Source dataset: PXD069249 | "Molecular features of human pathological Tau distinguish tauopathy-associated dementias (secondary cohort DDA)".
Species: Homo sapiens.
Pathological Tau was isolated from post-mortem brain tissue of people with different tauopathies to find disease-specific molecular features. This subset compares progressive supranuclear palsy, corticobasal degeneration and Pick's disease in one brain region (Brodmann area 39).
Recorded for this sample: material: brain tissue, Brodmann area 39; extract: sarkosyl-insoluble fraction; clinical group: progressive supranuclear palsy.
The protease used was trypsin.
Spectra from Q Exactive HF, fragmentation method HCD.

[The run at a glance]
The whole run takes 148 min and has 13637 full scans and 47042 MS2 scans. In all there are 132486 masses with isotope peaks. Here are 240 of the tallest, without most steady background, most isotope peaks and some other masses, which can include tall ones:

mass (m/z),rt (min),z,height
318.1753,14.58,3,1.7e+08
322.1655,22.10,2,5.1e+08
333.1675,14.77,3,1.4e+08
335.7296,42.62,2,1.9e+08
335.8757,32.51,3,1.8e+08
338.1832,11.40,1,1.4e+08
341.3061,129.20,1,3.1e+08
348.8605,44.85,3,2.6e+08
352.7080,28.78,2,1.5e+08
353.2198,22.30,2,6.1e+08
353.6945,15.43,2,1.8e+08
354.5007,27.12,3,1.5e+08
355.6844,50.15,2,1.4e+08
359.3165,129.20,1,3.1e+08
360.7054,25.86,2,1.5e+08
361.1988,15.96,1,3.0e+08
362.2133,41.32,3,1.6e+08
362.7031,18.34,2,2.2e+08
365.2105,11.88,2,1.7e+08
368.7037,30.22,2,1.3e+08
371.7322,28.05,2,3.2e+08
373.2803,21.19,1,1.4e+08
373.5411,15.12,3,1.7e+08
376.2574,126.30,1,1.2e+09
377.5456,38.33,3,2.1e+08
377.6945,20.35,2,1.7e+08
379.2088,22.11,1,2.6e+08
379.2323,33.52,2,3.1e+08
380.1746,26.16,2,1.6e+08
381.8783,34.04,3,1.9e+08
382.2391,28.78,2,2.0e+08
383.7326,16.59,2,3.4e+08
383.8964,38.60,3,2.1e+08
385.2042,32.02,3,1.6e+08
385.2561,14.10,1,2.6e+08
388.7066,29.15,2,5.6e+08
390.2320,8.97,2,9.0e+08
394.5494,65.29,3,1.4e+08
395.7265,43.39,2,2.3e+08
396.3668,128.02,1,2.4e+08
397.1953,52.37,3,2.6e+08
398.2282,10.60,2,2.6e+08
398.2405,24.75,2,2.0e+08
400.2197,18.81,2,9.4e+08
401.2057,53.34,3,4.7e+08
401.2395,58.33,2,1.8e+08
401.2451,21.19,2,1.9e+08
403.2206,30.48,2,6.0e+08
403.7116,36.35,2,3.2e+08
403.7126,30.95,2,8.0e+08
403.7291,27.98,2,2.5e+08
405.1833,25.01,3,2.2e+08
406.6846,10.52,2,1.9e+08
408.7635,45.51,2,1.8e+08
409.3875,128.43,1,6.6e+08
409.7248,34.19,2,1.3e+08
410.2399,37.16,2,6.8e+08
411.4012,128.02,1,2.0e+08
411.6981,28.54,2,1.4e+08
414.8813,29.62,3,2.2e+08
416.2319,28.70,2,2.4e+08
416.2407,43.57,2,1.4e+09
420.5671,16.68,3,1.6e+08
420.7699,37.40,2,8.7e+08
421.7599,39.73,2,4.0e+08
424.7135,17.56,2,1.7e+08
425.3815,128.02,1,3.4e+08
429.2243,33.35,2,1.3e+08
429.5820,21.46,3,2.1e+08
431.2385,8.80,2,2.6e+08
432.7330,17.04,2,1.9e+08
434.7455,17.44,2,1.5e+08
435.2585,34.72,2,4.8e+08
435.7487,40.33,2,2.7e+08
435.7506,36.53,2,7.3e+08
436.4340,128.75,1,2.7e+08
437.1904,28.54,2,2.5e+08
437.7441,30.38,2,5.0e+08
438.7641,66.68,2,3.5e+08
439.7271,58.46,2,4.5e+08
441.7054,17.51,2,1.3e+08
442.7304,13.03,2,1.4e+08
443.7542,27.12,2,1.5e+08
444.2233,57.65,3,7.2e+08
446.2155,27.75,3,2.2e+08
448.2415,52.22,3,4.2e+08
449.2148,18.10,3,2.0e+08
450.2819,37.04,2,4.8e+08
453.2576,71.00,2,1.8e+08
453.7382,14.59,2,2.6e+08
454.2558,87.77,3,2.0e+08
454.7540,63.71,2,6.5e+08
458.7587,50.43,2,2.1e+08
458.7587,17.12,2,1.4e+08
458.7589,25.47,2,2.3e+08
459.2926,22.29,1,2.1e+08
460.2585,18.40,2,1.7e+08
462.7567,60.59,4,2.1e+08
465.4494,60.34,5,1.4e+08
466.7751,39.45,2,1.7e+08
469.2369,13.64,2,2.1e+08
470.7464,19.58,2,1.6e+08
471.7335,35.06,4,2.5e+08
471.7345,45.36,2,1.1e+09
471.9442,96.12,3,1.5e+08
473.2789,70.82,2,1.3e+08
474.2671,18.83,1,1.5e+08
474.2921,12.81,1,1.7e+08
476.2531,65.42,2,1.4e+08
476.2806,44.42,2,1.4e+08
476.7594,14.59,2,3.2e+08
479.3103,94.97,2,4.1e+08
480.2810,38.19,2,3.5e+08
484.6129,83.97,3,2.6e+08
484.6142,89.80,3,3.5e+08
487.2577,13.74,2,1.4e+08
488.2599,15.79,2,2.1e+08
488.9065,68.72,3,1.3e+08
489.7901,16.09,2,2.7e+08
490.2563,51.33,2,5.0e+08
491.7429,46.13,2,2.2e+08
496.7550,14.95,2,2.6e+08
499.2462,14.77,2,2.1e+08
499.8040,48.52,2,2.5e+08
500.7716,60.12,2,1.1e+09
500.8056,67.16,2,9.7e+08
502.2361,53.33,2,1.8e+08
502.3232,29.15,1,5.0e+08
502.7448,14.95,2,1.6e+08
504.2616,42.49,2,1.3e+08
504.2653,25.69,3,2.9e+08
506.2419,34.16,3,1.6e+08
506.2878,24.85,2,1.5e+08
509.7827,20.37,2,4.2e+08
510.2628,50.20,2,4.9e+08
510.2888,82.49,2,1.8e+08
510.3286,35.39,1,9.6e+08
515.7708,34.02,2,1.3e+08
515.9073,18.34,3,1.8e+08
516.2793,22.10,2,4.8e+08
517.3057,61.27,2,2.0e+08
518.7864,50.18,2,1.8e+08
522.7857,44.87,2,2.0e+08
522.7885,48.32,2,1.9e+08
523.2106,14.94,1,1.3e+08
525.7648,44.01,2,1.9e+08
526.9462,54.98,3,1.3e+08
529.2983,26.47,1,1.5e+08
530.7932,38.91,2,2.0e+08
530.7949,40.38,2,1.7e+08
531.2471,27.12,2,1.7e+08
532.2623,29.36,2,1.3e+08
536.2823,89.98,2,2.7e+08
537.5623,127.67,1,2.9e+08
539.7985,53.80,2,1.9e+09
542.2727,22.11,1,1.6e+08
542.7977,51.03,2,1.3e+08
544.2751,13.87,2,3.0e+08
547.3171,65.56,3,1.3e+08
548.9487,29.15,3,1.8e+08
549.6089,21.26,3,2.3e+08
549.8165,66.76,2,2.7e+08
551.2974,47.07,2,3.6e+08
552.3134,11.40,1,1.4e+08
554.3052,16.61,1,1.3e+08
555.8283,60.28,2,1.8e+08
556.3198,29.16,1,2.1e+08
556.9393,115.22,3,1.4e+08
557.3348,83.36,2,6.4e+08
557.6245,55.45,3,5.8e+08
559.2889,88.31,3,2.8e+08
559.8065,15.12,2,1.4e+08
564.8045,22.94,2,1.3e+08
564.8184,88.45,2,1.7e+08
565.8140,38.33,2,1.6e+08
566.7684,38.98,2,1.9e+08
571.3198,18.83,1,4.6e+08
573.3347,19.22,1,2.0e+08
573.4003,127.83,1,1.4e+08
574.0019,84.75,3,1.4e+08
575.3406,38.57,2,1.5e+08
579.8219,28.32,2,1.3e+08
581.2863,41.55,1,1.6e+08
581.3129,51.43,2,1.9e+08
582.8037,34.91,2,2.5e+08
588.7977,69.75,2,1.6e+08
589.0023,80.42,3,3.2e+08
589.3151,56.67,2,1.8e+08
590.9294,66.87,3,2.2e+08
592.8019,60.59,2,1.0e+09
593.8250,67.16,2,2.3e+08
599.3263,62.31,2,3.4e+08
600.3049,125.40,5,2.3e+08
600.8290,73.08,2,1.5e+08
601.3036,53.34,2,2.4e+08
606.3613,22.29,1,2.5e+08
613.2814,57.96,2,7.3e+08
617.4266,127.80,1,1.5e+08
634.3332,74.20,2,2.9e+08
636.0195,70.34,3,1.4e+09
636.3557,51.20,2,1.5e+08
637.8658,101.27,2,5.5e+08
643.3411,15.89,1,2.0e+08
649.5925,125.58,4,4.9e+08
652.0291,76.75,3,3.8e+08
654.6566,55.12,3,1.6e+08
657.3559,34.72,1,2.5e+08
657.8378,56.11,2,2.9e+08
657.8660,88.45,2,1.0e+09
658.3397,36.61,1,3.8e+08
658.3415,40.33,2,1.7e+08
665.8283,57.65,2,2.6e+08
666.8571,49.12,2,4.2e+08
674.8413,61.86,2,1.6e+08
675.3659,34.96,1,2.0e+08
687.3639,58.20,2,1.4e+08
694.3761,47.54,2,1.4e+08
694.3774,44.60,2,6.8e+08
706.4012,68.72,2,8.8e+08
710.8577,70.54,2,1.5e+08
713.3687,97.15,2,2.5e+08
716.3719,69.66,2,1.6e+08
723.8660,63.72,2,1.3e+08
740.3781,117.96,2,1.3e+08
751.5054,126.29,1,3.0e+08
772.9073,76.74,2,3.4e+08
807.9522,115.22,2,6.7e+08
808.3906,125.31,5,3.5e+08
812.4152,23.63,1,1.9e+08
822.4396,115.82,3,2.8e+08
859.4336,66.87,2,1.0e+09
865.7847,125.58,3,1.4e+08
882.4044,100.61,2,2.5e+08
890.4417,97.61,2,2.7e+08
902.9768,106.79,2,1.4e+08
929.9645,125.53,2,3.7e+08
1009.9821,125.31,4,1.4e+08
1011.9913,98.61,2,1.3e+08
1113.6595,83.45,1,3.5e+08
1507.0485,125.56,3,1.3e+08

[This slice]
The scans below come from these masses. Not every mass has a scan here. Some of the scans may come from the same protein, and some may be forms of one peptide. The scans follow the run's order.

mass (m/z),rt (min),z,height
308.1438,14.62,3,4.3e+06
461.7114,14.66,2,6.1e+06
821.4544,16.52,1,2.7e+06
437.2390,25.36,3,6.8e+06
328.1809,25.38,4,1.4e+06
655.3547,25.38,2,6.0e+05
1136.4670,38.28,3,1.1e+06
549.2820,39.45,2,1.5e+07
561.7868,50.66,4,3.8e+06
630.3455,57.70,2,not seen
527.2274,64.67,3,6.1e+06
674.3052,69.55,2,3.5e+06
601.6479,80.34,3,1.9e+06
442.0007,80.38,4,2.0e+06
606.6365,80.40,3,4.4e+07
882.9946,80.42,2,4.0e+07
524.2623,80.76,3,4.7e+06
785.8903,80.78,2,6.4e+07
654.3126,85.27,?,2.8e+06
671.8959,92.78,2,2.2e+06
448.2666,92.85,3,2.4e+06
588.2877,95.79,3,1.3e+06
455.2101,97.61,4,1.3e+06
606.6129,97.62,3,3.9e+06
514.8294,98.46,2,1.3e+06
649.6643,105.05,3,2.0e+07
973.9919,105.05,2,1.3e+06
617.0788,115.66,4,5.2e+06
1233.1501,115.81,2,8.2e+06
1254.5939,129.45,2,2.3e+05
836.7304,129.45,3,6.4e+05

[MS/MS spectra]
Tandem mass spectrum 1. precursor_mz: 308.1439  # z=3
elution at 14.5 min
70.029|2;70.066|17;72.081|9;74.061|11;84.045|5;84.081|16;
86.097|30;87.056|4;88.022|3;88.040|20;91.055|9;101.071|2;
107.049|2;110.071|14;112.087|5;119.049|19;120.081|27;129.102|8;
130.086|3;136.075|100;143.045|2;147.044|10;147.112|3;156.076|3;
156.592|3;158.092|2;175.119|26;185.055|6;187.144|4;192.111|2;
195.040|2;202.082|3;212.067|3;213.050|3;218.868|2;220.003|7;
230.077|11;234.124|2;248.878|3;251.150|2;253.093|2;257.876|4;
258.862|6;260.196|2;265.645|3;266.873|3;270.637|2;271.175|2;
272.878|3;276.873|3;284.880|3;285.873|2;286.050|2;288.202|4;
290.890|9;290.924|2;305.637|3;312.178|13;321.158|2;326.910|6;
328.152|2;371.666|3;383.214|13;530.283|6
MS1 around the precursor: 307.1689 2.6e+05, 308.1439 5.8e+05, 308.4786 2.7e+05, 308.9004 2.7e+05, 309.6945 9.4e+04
Assignment: YDNFAHR (prob. 95%)
Source protein: Protein NipSnap homolog 3A (NIPSNAP3A, Q9UFN0) (or a close relative)
Assigned peaks: 175.119: y_1, 312.178: y_2, 156.592: y_2^2+, 383.214: y_3, 192.111: y_3^2+, 530.283: y_4, 265.645: y_4^2+, 158.092: y_1-NH3, 371.666: y_6-NH3^2+, 202.082: int. DN-CO, 230.077: int. DN, 87.056: Imm-N, 88.040: Imm-D, 110.071: Imm-H, 112.087: Imm-R-NH3, 120.081: Imm-F, 136.075: Imm-Y

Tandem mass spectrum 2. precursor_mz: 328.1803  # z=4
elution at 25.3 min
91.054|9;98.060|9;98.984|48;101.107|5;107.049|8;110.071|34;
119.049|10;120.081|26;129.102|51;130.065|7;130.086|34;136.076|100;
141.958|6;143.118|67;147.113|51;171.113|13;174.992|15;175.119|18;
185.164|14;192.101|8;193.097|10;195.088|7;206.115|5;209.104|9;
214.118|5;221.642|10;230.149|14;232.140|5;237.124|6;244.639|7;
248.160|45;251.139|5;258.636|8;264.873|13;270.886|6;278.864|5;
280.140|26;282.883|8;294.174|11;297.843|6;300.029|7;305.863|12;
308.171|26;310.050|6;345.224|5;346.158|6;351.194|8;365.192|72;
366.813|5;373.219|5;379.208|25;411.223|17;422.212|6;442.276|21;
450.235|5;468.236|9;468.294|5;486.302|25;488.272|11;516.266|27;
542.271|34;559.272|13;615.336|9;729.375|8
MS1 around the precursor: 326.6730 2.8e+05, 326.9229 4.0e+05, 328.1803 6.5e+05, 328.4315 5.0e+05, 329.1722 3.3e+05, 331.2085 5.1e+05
Assignment: AVHAHVNLGYTK (prob. 99%)
Source protein: Protein NipSnap homolog 3A (NIPSNAP3A, Q9UFN0)
Assigned peaks: 147.113: y_1, 248.160: y_2, 411.223: y_3, 206.115: y_3^2+, 171.113: b_2, 308.171: b_3, 379.208: b_4, 516.266: b_5, 258.636: b_5^2+, 615.336: b_6, 729.375: b_7, 365.192: b_7^2+, 129.102: y_1-H2O, 130.086: y_1-NH3, 230.149: y_2-H2O, 450.235: y_4-H2O, 143.118: a_2, 488.272: a_5, 209.104: int. HA, 214.118: int. VN, 422.212: int. AHVN, 101.107: Imm-K, 110.071: Imm-H, 136.076: Imm-Y

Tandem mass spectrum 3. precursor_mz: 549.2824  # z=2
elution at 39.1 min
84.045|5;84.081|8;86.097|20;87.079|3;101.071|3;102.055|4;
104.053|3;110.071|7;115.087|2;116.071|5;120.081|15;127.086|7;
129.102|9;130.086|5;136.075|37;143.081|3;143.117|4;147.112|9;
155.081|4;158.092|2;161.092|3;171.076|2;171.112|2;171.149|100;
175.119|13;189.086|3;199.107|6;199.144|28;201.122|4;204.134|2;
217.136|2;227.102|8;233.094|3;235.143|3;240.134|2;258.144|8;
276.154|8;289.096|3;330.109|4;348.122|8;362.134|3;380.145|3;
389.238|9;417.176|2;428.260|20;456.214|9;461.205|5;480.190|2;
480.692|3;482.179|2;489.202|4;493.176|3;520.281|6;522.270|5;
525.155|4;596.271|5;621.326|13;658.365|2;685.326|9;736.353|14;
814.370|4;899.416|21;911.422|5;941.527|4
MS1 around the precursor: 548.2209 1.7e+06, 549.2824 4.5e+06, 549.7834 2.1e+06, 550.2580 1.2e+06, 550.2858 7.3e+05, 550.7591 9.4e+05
Assignment: VVYDTMIEK (prob. 99%)
Source protein: Receptor-type tyrosine-protein phosphatase zeta (PTPRZ1, P23471)
Assigned peaks: 147.112: y_1, 276.154: y_2, 389.238: y_3, 520.281: y_4, 621.326: y_5, 736.353: y_6, 899.416: y_7, 199.144: b_2, 129.102: y_1-H2O, 130.086: y_1-NH3, 258.144: y_2-H2O, 171.149: a_2, 233.094: int. TM, 330.109: int. DTM-H2O, 348.122: int. DTM, 362.134: int. YDT-H2O, 380.145: int. YDT, 461.205: int. DTMI, 84.045: Imm-E-H2O, 84.081: Imm-K-NH3, 86.097: Imm-L/I, 102.055: Imm-E, 104.053: Imm-M, 136.075: Imm-Y

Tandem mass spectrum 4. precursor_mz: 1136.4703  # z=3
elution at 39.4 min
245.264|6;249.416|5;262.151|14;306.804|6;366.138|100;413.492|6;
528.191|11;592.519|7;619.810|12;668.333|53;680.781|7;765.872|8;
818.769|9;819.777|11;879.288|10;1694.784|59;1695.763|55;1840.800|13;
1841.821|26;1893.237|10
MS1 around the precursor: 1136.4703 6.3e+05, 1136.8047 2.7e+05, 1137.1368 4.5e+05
Assignment: unassigned

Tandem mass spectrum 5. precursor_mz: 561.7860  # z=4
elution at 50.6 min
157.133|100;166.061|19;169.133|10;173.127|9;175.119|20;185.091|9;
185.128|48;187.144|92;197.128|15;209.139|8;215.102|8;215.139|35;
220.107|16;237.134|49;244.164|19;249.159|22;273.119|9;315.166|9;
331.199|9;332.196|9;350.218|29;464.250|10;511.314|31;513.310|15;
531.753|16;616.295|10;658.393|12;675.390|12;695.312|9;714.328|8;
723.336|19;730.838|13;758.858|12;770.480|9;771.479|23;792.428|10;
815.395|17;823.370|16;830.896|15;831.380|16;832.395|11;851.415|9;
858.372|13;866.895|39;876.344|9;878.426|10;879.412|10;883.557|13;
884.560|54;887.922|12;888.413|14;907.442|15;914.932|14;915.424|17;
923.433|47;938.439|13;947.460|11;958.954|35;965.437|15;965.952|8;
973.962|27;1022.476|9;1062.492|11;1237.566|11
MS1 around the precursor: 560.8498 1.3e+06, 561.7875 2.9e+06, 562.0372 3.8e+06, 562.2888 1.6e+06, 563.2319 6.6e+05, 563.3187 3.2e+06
Assignment: unassigned

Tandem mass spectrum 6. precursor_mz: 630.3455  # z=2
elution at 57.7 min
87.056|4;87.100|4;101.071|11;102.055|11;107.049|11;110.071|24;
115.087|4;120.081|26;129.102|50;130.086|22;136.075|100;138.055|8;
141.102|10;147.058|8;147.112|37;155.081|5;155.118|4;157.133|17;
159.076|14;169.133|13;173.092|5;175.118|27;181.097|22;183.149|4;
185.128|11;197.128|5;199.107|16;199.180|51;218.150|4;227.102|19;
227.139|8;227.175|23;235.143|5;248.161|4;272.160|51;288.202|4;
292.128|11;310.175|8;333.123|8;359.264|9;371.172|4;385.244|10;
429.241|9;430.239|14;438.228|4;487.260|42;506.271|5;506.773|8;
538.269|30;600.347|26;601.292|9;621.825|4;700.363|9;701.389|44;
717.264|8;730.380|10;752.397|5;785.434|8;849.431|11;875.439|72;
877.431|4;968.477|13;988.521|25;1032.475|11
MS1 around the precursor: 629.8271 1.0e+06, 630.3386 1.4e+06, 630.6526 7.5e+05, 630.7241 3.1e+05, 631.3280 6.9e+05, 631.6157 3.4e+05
Assignment: TGIIC(+71.04)TIGPASR (prob. 99%)
Source protein: Pyruvate kinase PKM (PKM, P14618)
Assigned peaks: 175.118: y_1, 430.239: y_4, 487.260: y_5, 600.347: y_6, 701.389: y_7, 875.439: y_8, 988.521: y_9, 159.076: b_2, 272.160: b_3, 385.244: b_4, 621.825: prec-NH3^2+

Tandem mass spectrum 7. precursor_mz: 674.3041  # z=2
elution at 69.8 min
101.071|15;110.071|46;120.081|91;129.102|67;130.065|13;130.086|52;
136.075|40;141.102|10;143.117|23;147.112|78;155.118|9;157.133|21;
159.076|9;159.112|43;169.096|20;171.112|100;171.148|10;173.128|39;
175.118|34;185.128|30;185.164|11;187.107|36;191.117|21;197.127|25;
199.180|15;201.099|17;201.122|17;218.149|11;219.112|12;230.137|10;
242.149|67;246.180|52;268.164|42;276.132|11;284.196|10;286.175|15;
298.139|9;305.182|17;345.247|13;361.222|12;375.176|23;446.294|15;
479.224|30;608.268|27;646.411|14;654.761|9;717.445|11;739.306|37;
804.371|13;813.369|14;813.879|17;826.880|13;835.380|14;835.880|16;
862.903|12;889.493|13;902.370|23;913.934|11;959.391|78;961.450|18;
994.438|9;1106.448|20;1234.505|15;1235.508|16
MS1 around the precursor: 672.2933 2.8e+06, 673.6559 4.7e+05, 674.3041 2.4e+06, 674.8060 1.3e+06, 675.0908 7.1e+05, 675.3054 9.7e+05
Assignment: IGAFGYMEC(+71.04)SAK (prob. 99%)
Source protein: Transforming protein RhoA (RHOA, P61586)
Assigned peaks: 147.112: y_1, 218.149: y_2, 305.182: y_3, 479.224: y_4, 608.268: y_5, 739.306: y_6, 902.370: y_7, 959.391: y_8, 1106.448: y_9, 1234.505: y_11, 171.112: b_2, 242.149: b_3, 129.102: y_1-H2O, 130.086: y_1-NH3, 201.122: y_2-NH3, 143.117: a_2, 159.076: int. SA, 191.117: int. AF-CO, 219.112: int. AF, 276.132: int. GAF, 120.081: Imm-F, 136.075: Imm-Y, 1235.508: y_11 isotope

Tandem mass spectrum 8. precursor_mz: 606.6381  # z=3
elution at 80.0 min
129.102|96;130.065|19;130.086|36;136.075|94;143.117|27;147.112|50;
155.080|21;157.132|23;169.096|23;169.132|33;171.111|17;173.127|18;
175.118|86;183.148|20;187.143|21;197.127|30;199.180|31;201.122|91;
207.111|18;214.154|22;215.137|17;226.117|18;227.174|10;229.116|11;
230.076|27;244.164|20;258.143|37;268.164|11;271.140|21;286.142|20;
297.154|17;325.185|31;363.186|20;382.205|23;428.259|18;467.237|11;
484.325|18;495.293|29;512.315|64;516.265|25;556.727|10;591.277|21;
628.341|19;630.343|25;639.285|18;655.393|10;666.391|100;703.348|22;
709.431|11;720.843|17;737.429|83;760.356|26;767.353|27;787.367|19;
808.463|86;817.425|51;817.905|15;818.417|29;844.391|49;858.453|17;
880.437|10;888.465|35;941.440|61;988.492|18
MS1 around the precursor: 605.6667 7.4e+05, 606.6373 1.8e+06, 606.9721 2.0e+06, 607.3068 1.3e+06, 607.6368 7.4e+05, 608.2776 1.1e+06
Assignment: KGVNLPGAAVDLPAVSEK with an iron(III) ion in place of three protons (+52.911 Da); the site is not settled (prob. 40%)
Source protein: Pyruvate kinase PKM (PKM, P14618), if the peptide is right
Assigned peaks: 147.112: y_1, 363.186: y_3, 630.343: y_6, 767.353: y_15^2+, 512.315: b_5, 666.391: b_7, 737.429: b_8, 808.463: b_9, 129.102: y_1-H2O, 130.086: y_1-NH3, 258.143: y_2-H2O, 516.265: y_5-NH3, 169.096: b_2-NH3, 268.164: b_3-NH3, 382.205: b_4-NH3, 495.293: b_5-NH3, 325.185: b_7-NH3^2+, 484.325: a_5, 709.431: a_8, 226.117: int. PGA, 271.140: int. GVN, 297.154: int. PGAA

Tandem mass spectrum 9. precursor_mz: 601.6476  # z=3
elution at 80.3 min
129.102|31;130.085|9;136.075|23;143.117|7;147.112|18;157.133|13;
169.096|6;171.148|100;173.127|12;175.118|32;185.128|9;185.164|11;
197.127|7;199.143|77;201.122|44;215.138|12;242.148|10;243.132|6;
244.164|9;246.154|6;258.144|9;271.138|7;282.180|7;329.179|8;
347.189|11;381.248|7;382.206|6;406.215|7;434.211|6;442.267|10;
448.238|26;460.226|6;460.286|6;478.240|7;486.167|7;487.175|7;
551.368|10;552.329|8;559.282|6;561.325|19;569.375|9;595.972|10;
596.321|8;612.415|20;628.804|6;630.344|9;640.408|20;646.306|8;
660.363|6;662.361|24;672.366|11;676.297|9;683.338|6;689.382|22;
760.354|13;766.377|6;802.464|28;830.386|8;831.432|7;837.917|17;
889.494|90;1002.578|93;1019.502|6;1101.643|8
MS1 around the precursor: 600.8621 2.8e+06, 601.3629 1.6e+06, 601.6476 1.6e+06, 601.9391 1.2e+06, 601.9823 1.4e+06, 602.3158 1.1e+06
Assignment: KGVNLPGAAVDLPAVSEK + a calcium ion in place of two protons (+37.947 Da) (site open) (prob. 35%)
Source protein: Pyruvate kinase PKM (PKM, P14618), if the peptide is right
Assigned peaks: 147.112: y_1, 630.344: y_6, 646.306: y_13^2+, 837.917: y_17^2+, 129.102: y_1-H2O, 130.085: y_1-NH3, 258.144: y_2-H2O, 169.096: b_2-NH3, 382.206: b_4-NH3, 595.972: prec-NH3^3+

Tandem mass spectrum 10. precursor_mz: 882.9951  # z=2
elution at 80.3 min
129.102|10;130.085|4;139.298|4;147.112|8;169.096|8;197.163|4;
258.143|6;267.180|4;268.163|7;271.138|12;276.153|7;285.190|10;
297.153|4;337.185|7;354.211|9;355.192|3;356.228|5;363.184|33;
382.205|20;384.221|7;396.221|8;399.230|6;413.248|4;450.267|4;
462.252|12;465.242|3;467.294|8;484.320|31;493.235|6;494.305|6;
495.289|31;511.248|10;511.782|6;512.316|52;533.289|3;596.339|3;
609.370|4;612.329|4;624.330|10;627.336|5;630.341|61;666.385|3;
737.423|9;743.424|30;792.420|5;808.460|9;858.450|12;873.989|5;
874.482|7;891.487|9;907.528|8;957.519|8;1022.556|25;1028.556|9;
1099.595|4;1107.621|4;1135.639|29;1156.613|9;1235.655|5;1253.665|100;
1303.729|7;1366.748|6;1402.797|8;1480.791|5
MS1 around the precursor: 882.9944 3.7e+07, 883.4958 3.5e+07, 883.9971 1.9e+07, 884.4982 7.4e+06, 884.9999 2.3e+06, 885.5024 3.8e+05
Assignment: KGVNLPGAAVDLPAVSEK (prob. 99%)
Source protein: Pyruvate kinase PKM (PKM, P14618)
Assigned peaks: 147.112: y_1, 276.153: y_2, 363.184: y_3, 462.252: y_4, 533.289: y_5, 630.341: y_6, 743.424: y_7, 858.450: y_8, 957.519: y_9, 1028.556: y_10, 1099.595: y_11, 1156.613: y_12, 1253.665: y_13, 627.336: y_13^2+, 1366.748: y_14, 1480.791: y_15, 285.190: b_3, 399.230: b_4, 512.316: b_5, 609.370: b_6, 666.385: b_7, 737.423: b_8, 808.460: b_9, 907.528: b_10, 1022.556: b_11, 511.782: b_11^2+, 1135.639: b_12, 1303.729: b_14, 1402.797: b_15, 129.102: y_1-H2O, 130.085: y_1-NH3, 258.143: y_2-H2O, 612.329: y_6-H2O, 1235.655: y_13-H2O, 169.096: b_2-NH3, 267.180: b_3-H2O, 268.163: b_3-NH3, 382.205: b_4-NH3, 494.305: b_5-H2O, 495.289: b_5-NH3, 396.221: b_9-NH3^2+, 484.320: a_5, 873.989: prec-H2O^2+, 874.482: prec-NH3^2+, 271.138: int. GVN, 297.153: int. PGAA, 355.192: int. PAVS, 384.221: int. GVNL, 511.248: int. PGAAVD

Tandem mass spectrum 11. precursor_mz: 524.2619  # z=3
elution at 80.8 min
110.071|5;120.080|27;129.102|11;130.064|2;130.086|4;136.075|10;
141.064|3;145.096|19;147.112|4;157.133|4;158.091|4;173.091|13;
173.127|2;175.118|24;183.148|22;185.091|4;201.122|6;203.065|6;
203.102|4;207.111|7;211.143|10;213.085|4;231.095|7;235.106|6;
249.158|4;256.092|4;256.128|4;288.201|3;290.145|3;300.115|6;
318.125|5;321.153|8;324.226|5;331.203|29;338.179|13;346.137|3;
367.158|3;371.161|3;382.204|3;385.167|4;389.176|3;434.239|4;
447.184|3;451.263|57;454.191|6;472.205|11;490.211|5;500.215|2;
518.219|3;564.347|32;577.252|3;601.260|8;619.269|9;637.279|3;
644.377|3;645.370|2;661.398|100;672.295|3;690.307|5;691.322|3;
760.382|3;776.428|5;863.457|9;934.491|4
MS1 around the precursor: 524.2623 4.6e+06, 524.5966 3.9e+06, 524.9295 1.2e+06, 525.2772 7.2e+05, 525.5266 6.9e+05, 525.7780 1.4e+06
Assignment: TATESFASDPILYR (prob. 99%)
Source protein: Pyruvate kinase PKM (PKM, P14618)
Assigned peaks: 175.118: y_1, 338.179: y_2, 451.263: y_3, 564.347: y_4, 661.398: y_5, 331.203: y_5^2+, 776.428: y_6, 863.457: y_7, 934.491: y_8, 173.091: b_2, 490.211: b_5, 637.279: b_6, 158.091: y_1-NH3, 321.153: y_2-NH3, 434.239: y_3-NH3, 644.377: y_5-NH3, 256.128: b_3-H2O, 385.167: b_4-H2O, 472.205: b_5-H2O, 619.269: b_6-H2O, 690.307: b_7-H2O, 145.096: a_2, 183.148: int. PI-CO, 185.091: int. DP-CO, 203.065: int. SD, 203.102: int. TE-CO, 207.111: int. SF-CO, 211.143: int. PI, 213.085: int. DP, 231.095: int. TE, 235.106: int. SF, 300.115: int. SDP, 318.125: int. TES, 324.226: int. PIL, 120.080: Imm-F, 136.075: Imm-Y

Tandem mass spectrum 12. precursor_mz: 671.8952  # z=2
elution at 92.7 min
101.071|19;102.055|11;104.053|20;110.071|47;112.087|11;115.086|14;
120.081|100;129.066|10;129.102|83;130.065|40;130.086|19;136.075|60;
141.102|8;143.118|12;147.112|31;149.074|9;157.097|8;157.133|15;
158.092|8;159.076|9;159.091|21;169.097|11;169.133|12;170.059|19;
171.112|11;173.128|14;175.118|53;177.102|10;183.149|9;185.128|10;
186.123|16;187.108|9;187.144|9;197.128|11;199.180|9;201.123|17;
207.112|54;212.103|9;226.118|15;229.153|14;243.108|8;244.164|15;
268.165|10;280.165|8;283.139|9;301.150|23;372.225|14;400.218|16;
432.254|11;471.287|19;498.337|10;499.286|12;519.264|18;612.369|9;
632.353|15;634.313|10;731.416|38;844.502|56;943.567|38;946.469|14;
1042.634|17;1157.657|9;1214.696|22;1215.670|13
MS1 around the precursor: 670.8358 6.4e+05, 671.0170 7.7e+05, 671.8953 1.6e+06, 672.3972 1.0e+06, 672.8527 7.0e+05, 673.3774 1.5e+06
Assignment: KGDVVIVLTGWR (prob. 99%)
Source protein: Pyruvate kinase PKM (PKM, P14618)
Assigned peaks: 175.118: y_1, 519.264: y_4, 632.353: y_5, 731.416: y_6, 844.502: y_7, 943.567: y_8, 1042.634: y_9, 1157.657: y_10, 1214.696: y_11, 186.123: b_2, 301.150: b_3, 400.218: b_4, 499.286: b_5, 612.369: b_6, 158.092: y_1-NH3, 169.097: b_2-NH3, 283.139: b_3-H2O, 372.225: a_4, 471.287: a_5, 112.087: Imm-R-NH3, 159.091: Imm-W

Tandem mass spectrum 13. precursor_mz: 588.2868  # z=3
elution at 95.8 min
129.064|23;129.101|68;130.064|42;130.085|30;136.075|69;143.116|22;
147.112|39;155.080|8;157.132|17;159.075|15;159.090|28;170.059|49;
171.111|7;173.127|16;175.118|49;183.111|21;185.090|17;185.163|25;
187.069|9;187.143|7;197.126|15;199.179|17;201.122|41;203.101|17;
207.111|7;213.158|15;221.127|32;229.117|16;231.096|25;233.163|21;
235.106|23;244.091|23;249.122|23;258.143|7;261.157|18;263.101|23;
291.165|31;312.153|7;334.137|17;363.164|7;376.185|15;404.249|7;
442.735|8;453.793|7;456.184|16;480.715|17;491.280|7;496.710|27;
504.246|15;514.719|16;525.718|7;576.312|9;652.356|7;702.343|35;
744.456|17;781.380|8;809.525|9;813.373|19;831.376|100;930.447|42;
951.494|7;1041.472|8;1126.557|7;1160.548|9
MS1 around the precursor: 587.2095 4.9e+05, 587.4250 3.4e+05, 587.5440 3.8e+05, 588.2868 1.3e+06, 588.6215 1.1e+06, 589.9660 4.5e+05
Assignment: GADFLVTEVEN(-17.03)GGSLGSK (prob. 70%)
Source protein: Pyruvate kinase PKM (PKM, P14618), if the peptide is right
Assigned peaks: 147.112: y_1, 291.165: y_3, 404.249: y_4, 491.280: y_5, 702.343: y_8, 831.376: y_9, 930.447: y_10, 1160.548: y_12, 129.064: b_2, 244.091: b_3, 504.246: b_5, 129.101: y_1-H2O, 130.085: y_1-NH3, 813.373: y_9-H2O, 1041.472: y_11-H2O, 258.143: int. GSL, 334.137: int. ADF, 376.185: int. DFL

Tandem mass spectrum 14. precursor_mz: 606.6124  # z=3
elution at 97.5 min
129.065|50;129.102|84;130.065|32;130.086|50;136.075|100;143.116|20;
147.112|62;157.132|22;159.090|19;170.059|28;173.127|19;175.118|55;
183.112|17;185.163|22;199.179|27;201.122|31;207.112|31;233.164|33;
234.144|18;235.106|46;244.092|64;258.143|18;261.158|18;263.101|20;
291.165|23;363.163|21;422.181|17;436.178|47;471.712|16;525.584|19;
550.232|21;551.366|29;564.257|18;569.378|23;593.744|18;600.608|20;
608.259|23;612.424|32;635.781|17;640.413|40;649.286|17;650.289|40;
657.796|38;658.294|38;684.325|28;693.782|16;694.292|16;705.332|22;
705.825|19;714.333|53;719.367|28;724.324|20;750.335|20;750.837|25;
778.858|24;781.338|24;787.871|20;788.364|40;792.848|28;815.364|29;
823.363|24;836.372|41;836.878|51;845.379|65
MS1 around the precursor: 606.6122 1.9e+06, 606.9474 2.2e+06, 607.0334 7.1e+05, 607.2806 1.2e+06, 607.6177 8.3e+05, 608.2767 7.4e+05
Assignment: GADFLVTEVENGGSLGSK plus a calcium ion in place of two protons (+37.947 Da), site not determined (prob. 90%)
Source protein: Pyruvate kinase PKM (PKM, P14618)
Assigned peaks: 147.112: y_1, 234.144: y_2, 291.165: y_3, 719.367: y_8, 608.259: y_12^2+, 657.796: y_13^2+, 714.333: y_14^2+, 787.871: y_15^2+, 525.584: y_15^3+, 845.379: y_16^2+, 129.065: b_2, 244.092: b_3, 129.102: y_1-H2O, 130.086: y_1-NH3, 649.286: y_13-NH3^2+, 705.332: y_14-H2O^2+, 705.825: y_14-NH3^2+, 778.858: y_15-H2O^2+, 836.372: y_16-H2O^2+, 836.878: y_16-NH3^2+, 600.608: prec-H2O^3+, 258.143: int. GSL, 658.294: y_13^2+ isotope

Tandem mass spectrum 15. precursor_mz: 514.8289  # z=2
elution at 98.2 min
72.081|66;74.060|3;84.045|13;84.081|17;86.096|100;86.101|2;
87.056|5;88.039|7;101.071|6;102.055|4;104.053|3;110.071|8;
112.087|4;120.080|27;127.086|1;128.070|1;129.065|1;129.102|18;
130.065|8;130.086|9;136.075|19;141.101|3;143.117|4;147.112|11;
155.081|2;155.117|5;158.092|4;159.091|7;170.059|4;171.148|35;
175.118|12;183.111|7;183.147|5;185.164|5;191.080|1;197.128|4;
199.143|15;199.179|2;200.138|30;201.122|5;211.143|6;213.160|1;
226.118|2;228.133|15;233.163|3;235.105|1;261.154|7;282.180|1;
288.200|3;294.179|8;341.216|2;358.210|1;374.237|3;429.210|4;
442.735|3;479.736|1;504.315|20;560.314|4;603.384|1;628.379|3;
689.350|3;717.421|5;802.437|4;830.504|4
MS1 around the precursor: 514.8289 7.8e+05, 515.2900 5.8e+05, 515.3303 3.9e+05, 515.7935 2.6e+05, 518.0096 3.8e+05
Assignment: VVINVPIFK (prob. 99%)
Source protein: Glutamate--cysteine ligase catalytic subunit (GCLC, P48506)
Assigned peaks: 147.112: y_1, 294.179: y_2, 504.315: y_4, 603.384: y_5, 717.421: y_6, 830.504: y_7, 199.143: b_2, 129.102: y_1-H2O, 130.086: y_1-NH3, 171.148: a_2, 183.147: int. PI-CO, 185.164: int. VI-CO, 197.128: int. VP, 211.143: int. PI, 213.160: int. VI, 358.210: int. PIF, 72.081: Imm-V, 84.081: Imm-K-NH3, 86.096: Imm-L/I, 87.056: Imm-N, 120.080: Imm-F
Likely also present: NLIEWLNK, 2+, precursor 515.29. Ions: 228.133: b_2, 261.154: y_2, 341.216: b_3, 374.237: y_3, 560.314: y_4, 802.437: y_6

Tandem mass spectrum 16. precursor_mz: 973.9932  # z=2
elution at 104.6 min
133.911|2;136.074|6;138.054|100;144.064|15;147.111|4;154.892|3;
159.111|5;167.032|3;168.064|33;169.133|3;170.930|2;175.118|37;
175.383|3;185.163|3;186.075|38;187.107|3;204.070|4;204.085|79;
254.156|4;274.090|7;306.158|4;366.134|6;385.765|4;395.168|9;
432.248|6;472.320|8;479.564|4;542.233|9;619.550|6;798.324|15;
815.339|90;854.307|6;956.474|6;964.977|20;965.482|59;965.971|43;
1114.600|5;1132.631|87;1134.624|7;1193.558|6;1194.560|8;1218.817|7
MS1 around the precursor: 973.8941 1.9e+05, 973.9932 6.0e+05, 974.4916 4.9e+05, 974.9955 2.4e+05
Assignment: RPSANC(+71.04)DPFSVTEALIR (prob. 90%)
Source protein: Glutamine synthetase (GLUL, P15104)
Assigned peaks: 175.118: y_1, 472.320: y_4, 1132.631: y_10, 254.156: b_2, 815.339: b_7, 1114.600: y_10-H2O, 798.324: b_7-NH3, 964.977: prec-H2O^2+, 965.482: prec-NH3^2+, 159.111: int. SV-CO, 187.107: int. SV

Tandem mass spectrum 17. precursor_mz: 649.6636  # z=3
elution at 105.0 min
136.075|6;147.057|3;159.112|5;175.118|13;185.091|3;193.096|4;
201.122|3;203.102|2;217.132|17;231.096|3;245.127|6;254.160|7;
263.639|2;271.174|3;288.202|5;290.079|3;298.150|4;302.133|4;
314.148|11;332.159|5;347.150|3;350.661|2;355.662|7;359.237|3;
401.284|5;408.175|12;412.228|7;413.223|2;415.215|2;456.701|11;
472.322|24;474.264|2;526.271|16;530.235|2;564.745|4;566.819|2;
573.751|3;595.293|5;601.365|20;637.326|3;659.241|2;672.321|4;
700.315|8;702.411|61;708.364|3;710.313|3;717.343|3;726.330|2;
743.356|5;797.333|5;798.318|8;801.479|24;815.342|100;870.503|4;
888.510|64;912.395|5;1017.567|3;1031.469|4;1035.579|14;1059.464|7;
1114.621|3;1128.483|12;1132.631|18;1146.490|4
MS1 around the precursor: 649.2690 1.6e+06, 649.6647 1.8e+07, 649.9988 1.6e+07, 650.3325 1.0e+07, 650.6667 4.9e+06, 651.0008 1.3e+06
The same neutral mass as scan 16, in a different charge state and at about the same time. The peaks in common include that scan's b_2, b_7, y_1, y_4 and y_10.
Assignment: RPSANC(+71.04)DPFSVTEALIR (prob. 99%)
Source protein: Glutamine synthetase (GLUL, P15104)
Assigned peaks: 175.118: y_1, 288.202: y_2, 401.284: y_3, 472.322: y_4, 601.365: y_5, 702.411: y_6, 801.479: y_7, 888.510: y_8, 1035.579: y_9, 1132.631: y_10, 566.819: y_10^2+, 254.160: b_2, 412.228: b_4, 526.271: b_5, 263.639: b_5^2+, 700.315: b_6, 350.661: b_6^2+, 815.342: b_7, 408.175: b_7^2+, 912.395: b_8, 456.701: b_8^2+, 1059.464: b_9, 530.235: b_9^2+, 1146.490: b_10, 573.751: b_10^2+, 271.174: y_2-NH3, 870.503: y_8-H2O, 1017.567: y_9-H2O, 1114.621: y_10-H2O, 797.333: b_7-H2O, 798.318: b_7-NH3, 1128.483: b_10-H2O, 564.745: b_10-H2O^2+, 672.321: a_6, 1031.469: a_9, 185.091: int. PS, 201.122: int. VT, 203.102: int. TE-CO, 217.132: int. PF-CO, 231.096: int. TE, 245.127: int. PF, 290.079: int. C(+71.04)D, 302.133: int. TEA, 314.148: int. PFS-H2O, 332.159: int. PFS, 415.215: int. TEAL, 659.241: int. PSANC(+71.04)D

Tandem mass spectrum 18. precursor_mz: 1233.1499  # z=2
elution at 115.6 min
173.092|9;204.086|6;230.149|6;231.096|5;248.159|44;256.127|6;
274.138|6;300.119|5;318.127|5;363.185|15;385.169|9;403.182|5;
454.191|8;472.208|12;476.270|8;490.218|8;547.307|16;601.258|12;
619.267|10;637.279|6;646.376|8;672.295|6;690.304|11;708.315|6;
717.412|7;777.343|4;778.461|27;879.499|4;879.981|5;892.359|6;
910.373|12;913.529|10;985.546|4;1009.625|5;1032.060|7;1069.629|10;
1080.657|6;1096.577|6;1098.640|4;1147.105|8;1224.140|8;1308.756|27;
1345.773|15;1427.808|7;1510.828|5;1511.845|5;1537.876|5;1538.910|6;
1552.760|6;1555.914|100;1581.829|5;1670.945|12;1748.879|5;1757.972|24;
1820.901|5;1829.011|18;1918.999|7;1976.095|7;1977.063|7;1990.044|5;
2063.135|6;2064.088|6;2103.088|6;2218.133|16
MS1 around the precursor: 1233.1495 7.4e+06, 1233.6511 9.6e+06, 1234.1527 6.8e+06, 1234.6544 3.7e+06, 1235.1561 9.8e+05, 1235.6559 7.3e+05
Relative to scan 11, this peptide measures about 894.52 Da heavier. The peaks in common include scan 11's b_2, b_5 and b_6. Moved by the same mass, divided by the ion's charge: scan 11's y_1 to 1069.629 (y_10 here), y_3 to 1345.773 (y_12 here), y_5 to 1555.914 (y_14 here), y_5^2+ to 778.461 (y_14^2+ here), y_6 to 1670.945 (y_15 here).
Assignment: TATESFASDPILYRPVAVALDTK (prob. 99%)
Source protein: Pyruvate kinase PKM (PKM, P14618)
Assigned peaks: 248.159: y_2, 363.185: y_3, 476.270: y_4, 547.307: y_5, 646.376: y_6, 717.412: y_7, 913.529: y_9, 1069.629: y_10, 1345.773: y_12, 1555.914: y_14, 778.461: y_14^2+, 1670.945: y_15, 1757.972: y_16, 879.499: y_16^2+, 1829.011: y_17, 1976.095: y_18, 2063.135: y_19, 1032.060: y_19^2+, 1096.577: y_20^2+, 1147.105: y_21^2+, 173.092: b_2, 274.138: b_3, 403.182: b_4, 490.218: b_5, 637.279: b_6, 708.315: b_7, 910.373: b_9, 1552.760: b_14, 1748.879: b_16, 1918.999: b_18, 1990.044: b_19, 2103.088: b_20, 2218.133: b_21, 230.149: y_2-H2O, 1538.910: y_14-NH3, 256.127: b_3-H2O, 385.169: b_4-H2O, 472.208: b_5-H2O, 619.267: b_6-H2O, 690.304: b_7-H2O, 777.343: b_8-H2O, 892.359: b_9-H2O, 1224.140: prec-H2O^2+, 231.096: int. TE, 300.119: int. SDP, 318.127: int. TES

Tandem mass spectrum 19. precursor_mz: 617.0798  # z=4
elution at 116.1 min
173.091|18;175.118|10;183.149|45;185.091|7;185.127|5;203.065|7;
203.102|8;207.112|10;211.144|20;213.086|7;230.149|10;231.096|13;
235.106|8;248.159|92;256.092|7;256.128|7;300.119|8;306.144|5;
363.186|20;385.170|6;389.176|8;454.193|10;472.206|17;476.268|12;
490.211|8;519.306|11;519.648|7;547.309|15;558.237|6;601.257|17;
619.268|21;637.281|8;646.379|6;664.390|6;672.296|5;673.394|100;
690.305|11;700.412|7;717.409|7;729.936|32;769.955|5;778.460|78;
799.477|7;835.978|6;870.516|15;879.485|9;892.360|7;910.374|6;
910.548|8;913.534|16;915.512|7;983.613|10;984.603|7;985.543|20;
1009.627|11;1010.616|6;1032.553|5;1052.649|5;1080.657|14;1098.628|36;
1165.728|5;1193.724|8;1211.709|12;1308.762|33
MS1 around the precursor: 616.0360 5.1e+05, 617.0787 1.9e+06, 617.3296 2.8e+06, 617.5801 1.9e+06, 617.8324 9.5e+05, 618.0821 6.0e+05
The same neutral mass as scan 18, in a different charge state. Recurring here: that scan's y_3, y_4, y_5, y_6, y_7, y_9, y_14^2+ and y_16^2+.
Assignment: TATESFASDPILYRPVAVALDTK (prob. 99%)
Source protein: Pyruvate kinase PKM (PKM, P14618)
Assigned peaks: 248.159: y_2, 363.186: y_3, 476.268: y_4, 547.309: y_5, 646.379: y_6, 717.409: y_7, 913.534: y_9, 673.394: y_12^2+, 729.936: y_13^2+, 778.460: y_14^2+, 519.306: y_14^3+, 835.978: y_15^2+, 879.485: y_16^2+, 173.091: b_2, 490.211: b_5, 637.281: b_6, 910.374: b_9, 230.149: y_2-H2O, 664.390: y_12-H2O^2+, 769.955: y_14-NH3^2+, 256.128: b_3-H2O, 385.170: b_4-H2O, 472.206: b_5-H2O, 619.268: b_6-H2O, 690.305: b_7-H2O, 892.360: b_9-H2O, 183.149: int. PI-CO, 185.091: int. DP-CO, 185.127: int. AL, 203.065: int. SD, 203.102: int. TE-CO, 207.112: int. SF-CO, 211.144: int. PI, 213.086: int. DP, 231.096: int. TE, 235.106: int. SF, 300.119: int. SDP, 306.144: int. SFA

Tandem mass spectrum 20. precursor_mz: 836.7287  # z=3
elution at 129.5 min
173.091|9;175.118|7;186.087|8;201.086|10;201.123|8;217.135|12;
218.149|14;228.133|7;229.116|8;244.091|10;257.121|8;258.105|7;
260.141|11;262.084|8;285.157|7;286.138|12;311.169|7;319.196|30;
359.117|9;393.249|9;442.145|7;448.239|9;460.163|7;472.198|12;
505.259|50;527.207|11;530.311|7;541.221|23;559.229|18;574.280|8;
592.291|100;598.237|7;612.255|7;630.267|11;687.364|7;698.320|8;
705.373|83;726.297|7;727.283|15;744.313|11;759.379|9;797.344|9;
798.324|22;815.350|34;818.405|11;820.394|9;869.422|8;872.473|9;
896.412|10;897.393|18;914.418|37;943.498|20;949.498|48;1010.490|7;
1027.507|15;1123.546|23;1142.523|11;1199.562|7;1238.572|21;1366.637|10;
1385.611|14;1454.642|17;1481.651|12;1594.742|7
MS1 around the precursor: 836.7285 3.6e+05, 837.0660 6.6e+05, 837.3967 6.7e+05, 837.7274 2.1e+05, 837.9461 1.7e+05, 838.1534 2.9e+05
Assignment: AEGSDVANAVLDGADC(+71.04)IMLSGETAK (prob. 99%)
Source protein: Pyruvate kinase PKM (PKM, P14618)
Assigned peaks: 218.149: y_2, 319.196: y_3, 448.239: y_4, 505.259: y_5, 592.291: y_6, 705.373: y_7, 949.498: y_9, 1123.546: y_10, 1238.572: y_11, 1366.637: y_13, 1481.651: y_14, 1594.742: y_15, 201.086: b_2, 258.105: b_3, 460.163: b_5, 559.229: b_6, 630.267: b_7, 744.313: b_8, 815.350: b_9, 914.418: b_10, 1027.507: b_11, 1142.523: b_12, 1199.562: b_13, 1385.611: b_15, 201.123: y_2-NH3, 574.280: y_6-H2O, 687.364: y_7-H2O, 818.405: y_8-H2O, 541.221: b_6-H2O, 612.255: b_7-H2O, 726.297: b_8-H2O, 727.283: b_8-NH3, 797.344: b_9-H2O, 798.324: b_9-NH3, 896.412: b_10-H2O, 897.393: b_10-NH3, 173.091: a_2, 186.087: int. AN, 229.116: int. LD, 244.091: int. DGA, 257.121: int. ANA, 286.138: int. DVA, 359.117: int. DGAD

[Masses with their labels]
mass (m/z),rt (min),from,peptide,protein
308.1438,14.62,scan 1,YDNFAHR,NIPSNAP3A (or a close relative)
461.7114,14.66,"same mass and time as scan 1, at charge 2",YDNFAHR,NIPSNAP3A (or a close relative)
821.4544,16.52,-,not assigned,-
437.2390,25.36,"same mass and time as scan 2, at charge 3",AVHAHVNLGYTK,NIPSNAP3A
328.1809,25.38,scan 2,AVHAHVNLGYTK,NIPSNAP3A
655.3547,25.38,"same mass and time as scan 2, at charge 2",AVHAHVNLGYTK,NIPSNAP3A
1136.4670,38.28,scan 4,not assigned,-
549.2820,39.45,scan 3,VVYDTMIEK,PTPRZ1
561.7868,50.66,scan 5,not assigned,-
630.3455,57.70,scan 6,TGIIC(+71.04)TIGPASR,PKM
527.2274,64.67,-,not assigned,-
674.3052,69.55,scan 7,IGAFGYMEC(+71.04)SAK,RHOA
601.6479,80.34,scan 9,"KGVNLPGAAVDLPAVSEK, carrying a calcium ion in place of two protons (+37.947 Da) at an undetermined site (only a guess)","PKM, if the peptide is right"
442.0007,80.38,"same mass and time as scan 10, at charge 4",KGVNLPGAAVDLPAVSEK,PKM
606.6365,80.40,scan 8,KGVNLPGAAVDLPAVSEK with an iron(III) ion in place of three protons (+52.911 Da) (unlocalised) (only a guess),"PKM, if the peptide is right"
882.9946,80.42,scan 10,KGVNLPGAAVDLPAVSEK,PKM
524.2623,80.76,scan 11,TATESFASDPILYR,PKM
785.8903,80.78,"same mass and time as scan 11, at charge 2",TATESFASDPILYR,PKM
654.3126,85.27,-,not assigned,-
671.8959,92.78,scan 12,KGDVVIVLTGWR,PKM
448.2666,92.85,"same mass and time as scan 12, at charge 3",KGDVVIVLTGWR,PKM
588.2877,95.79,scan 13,GADFLVTEVEN(-17.03)GGSLGSK (uncertain),"PKM, if the peptide is right"
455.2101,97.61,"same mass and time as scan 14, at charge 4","GADFLVTEVENGGSLGSK and a calcium ion in place of two protons (+37.947 Da), position not fixed by the fragments",PKM
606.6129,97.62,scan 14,"GADFLVTEVENGGSLGSK and a calcium ion in place of two protons (+37.947 Da), position not fixed by the fragments",PKM
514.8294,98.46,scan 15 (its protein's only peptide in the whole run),VVINVPIFK,GCLC (rests on one peptide)
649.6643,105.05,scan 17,RPSANC(+71.04)DPFSVTEALIR,GLUL
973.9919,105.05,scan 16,RPSANC(+71.04)DPFSVTEALIR,GLUL
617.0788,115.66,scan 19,TATESFASDPILYRPVAVALDTK,PKM
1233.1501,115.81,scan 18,TATESFASDPILYRPVAVALDTK,PKM
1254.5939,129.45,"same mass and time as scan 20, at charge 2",AEGSDVANAVLDGADC(+71.04)IMLSGETAK,PKM
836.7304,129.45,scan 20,AEGSDVANAVLDGADC(+71.04)IMLSGETAK,PKM

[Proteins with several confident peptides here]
- Scans 1 and 2: 2 peptides of Protein NipSnap homolog 3A (NIPSNAP3A, Q9UFN0). These scans cover residues 90-96 and 168-179 of its 247 residues. 1 of the peptides could also come from a close relative.
- Scans 6, 10, 11, 12, 14, 18, 19 and 20: 7 peptides of Pyruvate kinase PKM (PKM, P14618). These scans cover residues 45-56, 93-115, 189-224, 343-367 and 505-516 of its 531 residues. Scans 8, 9 and 13 may belong here too.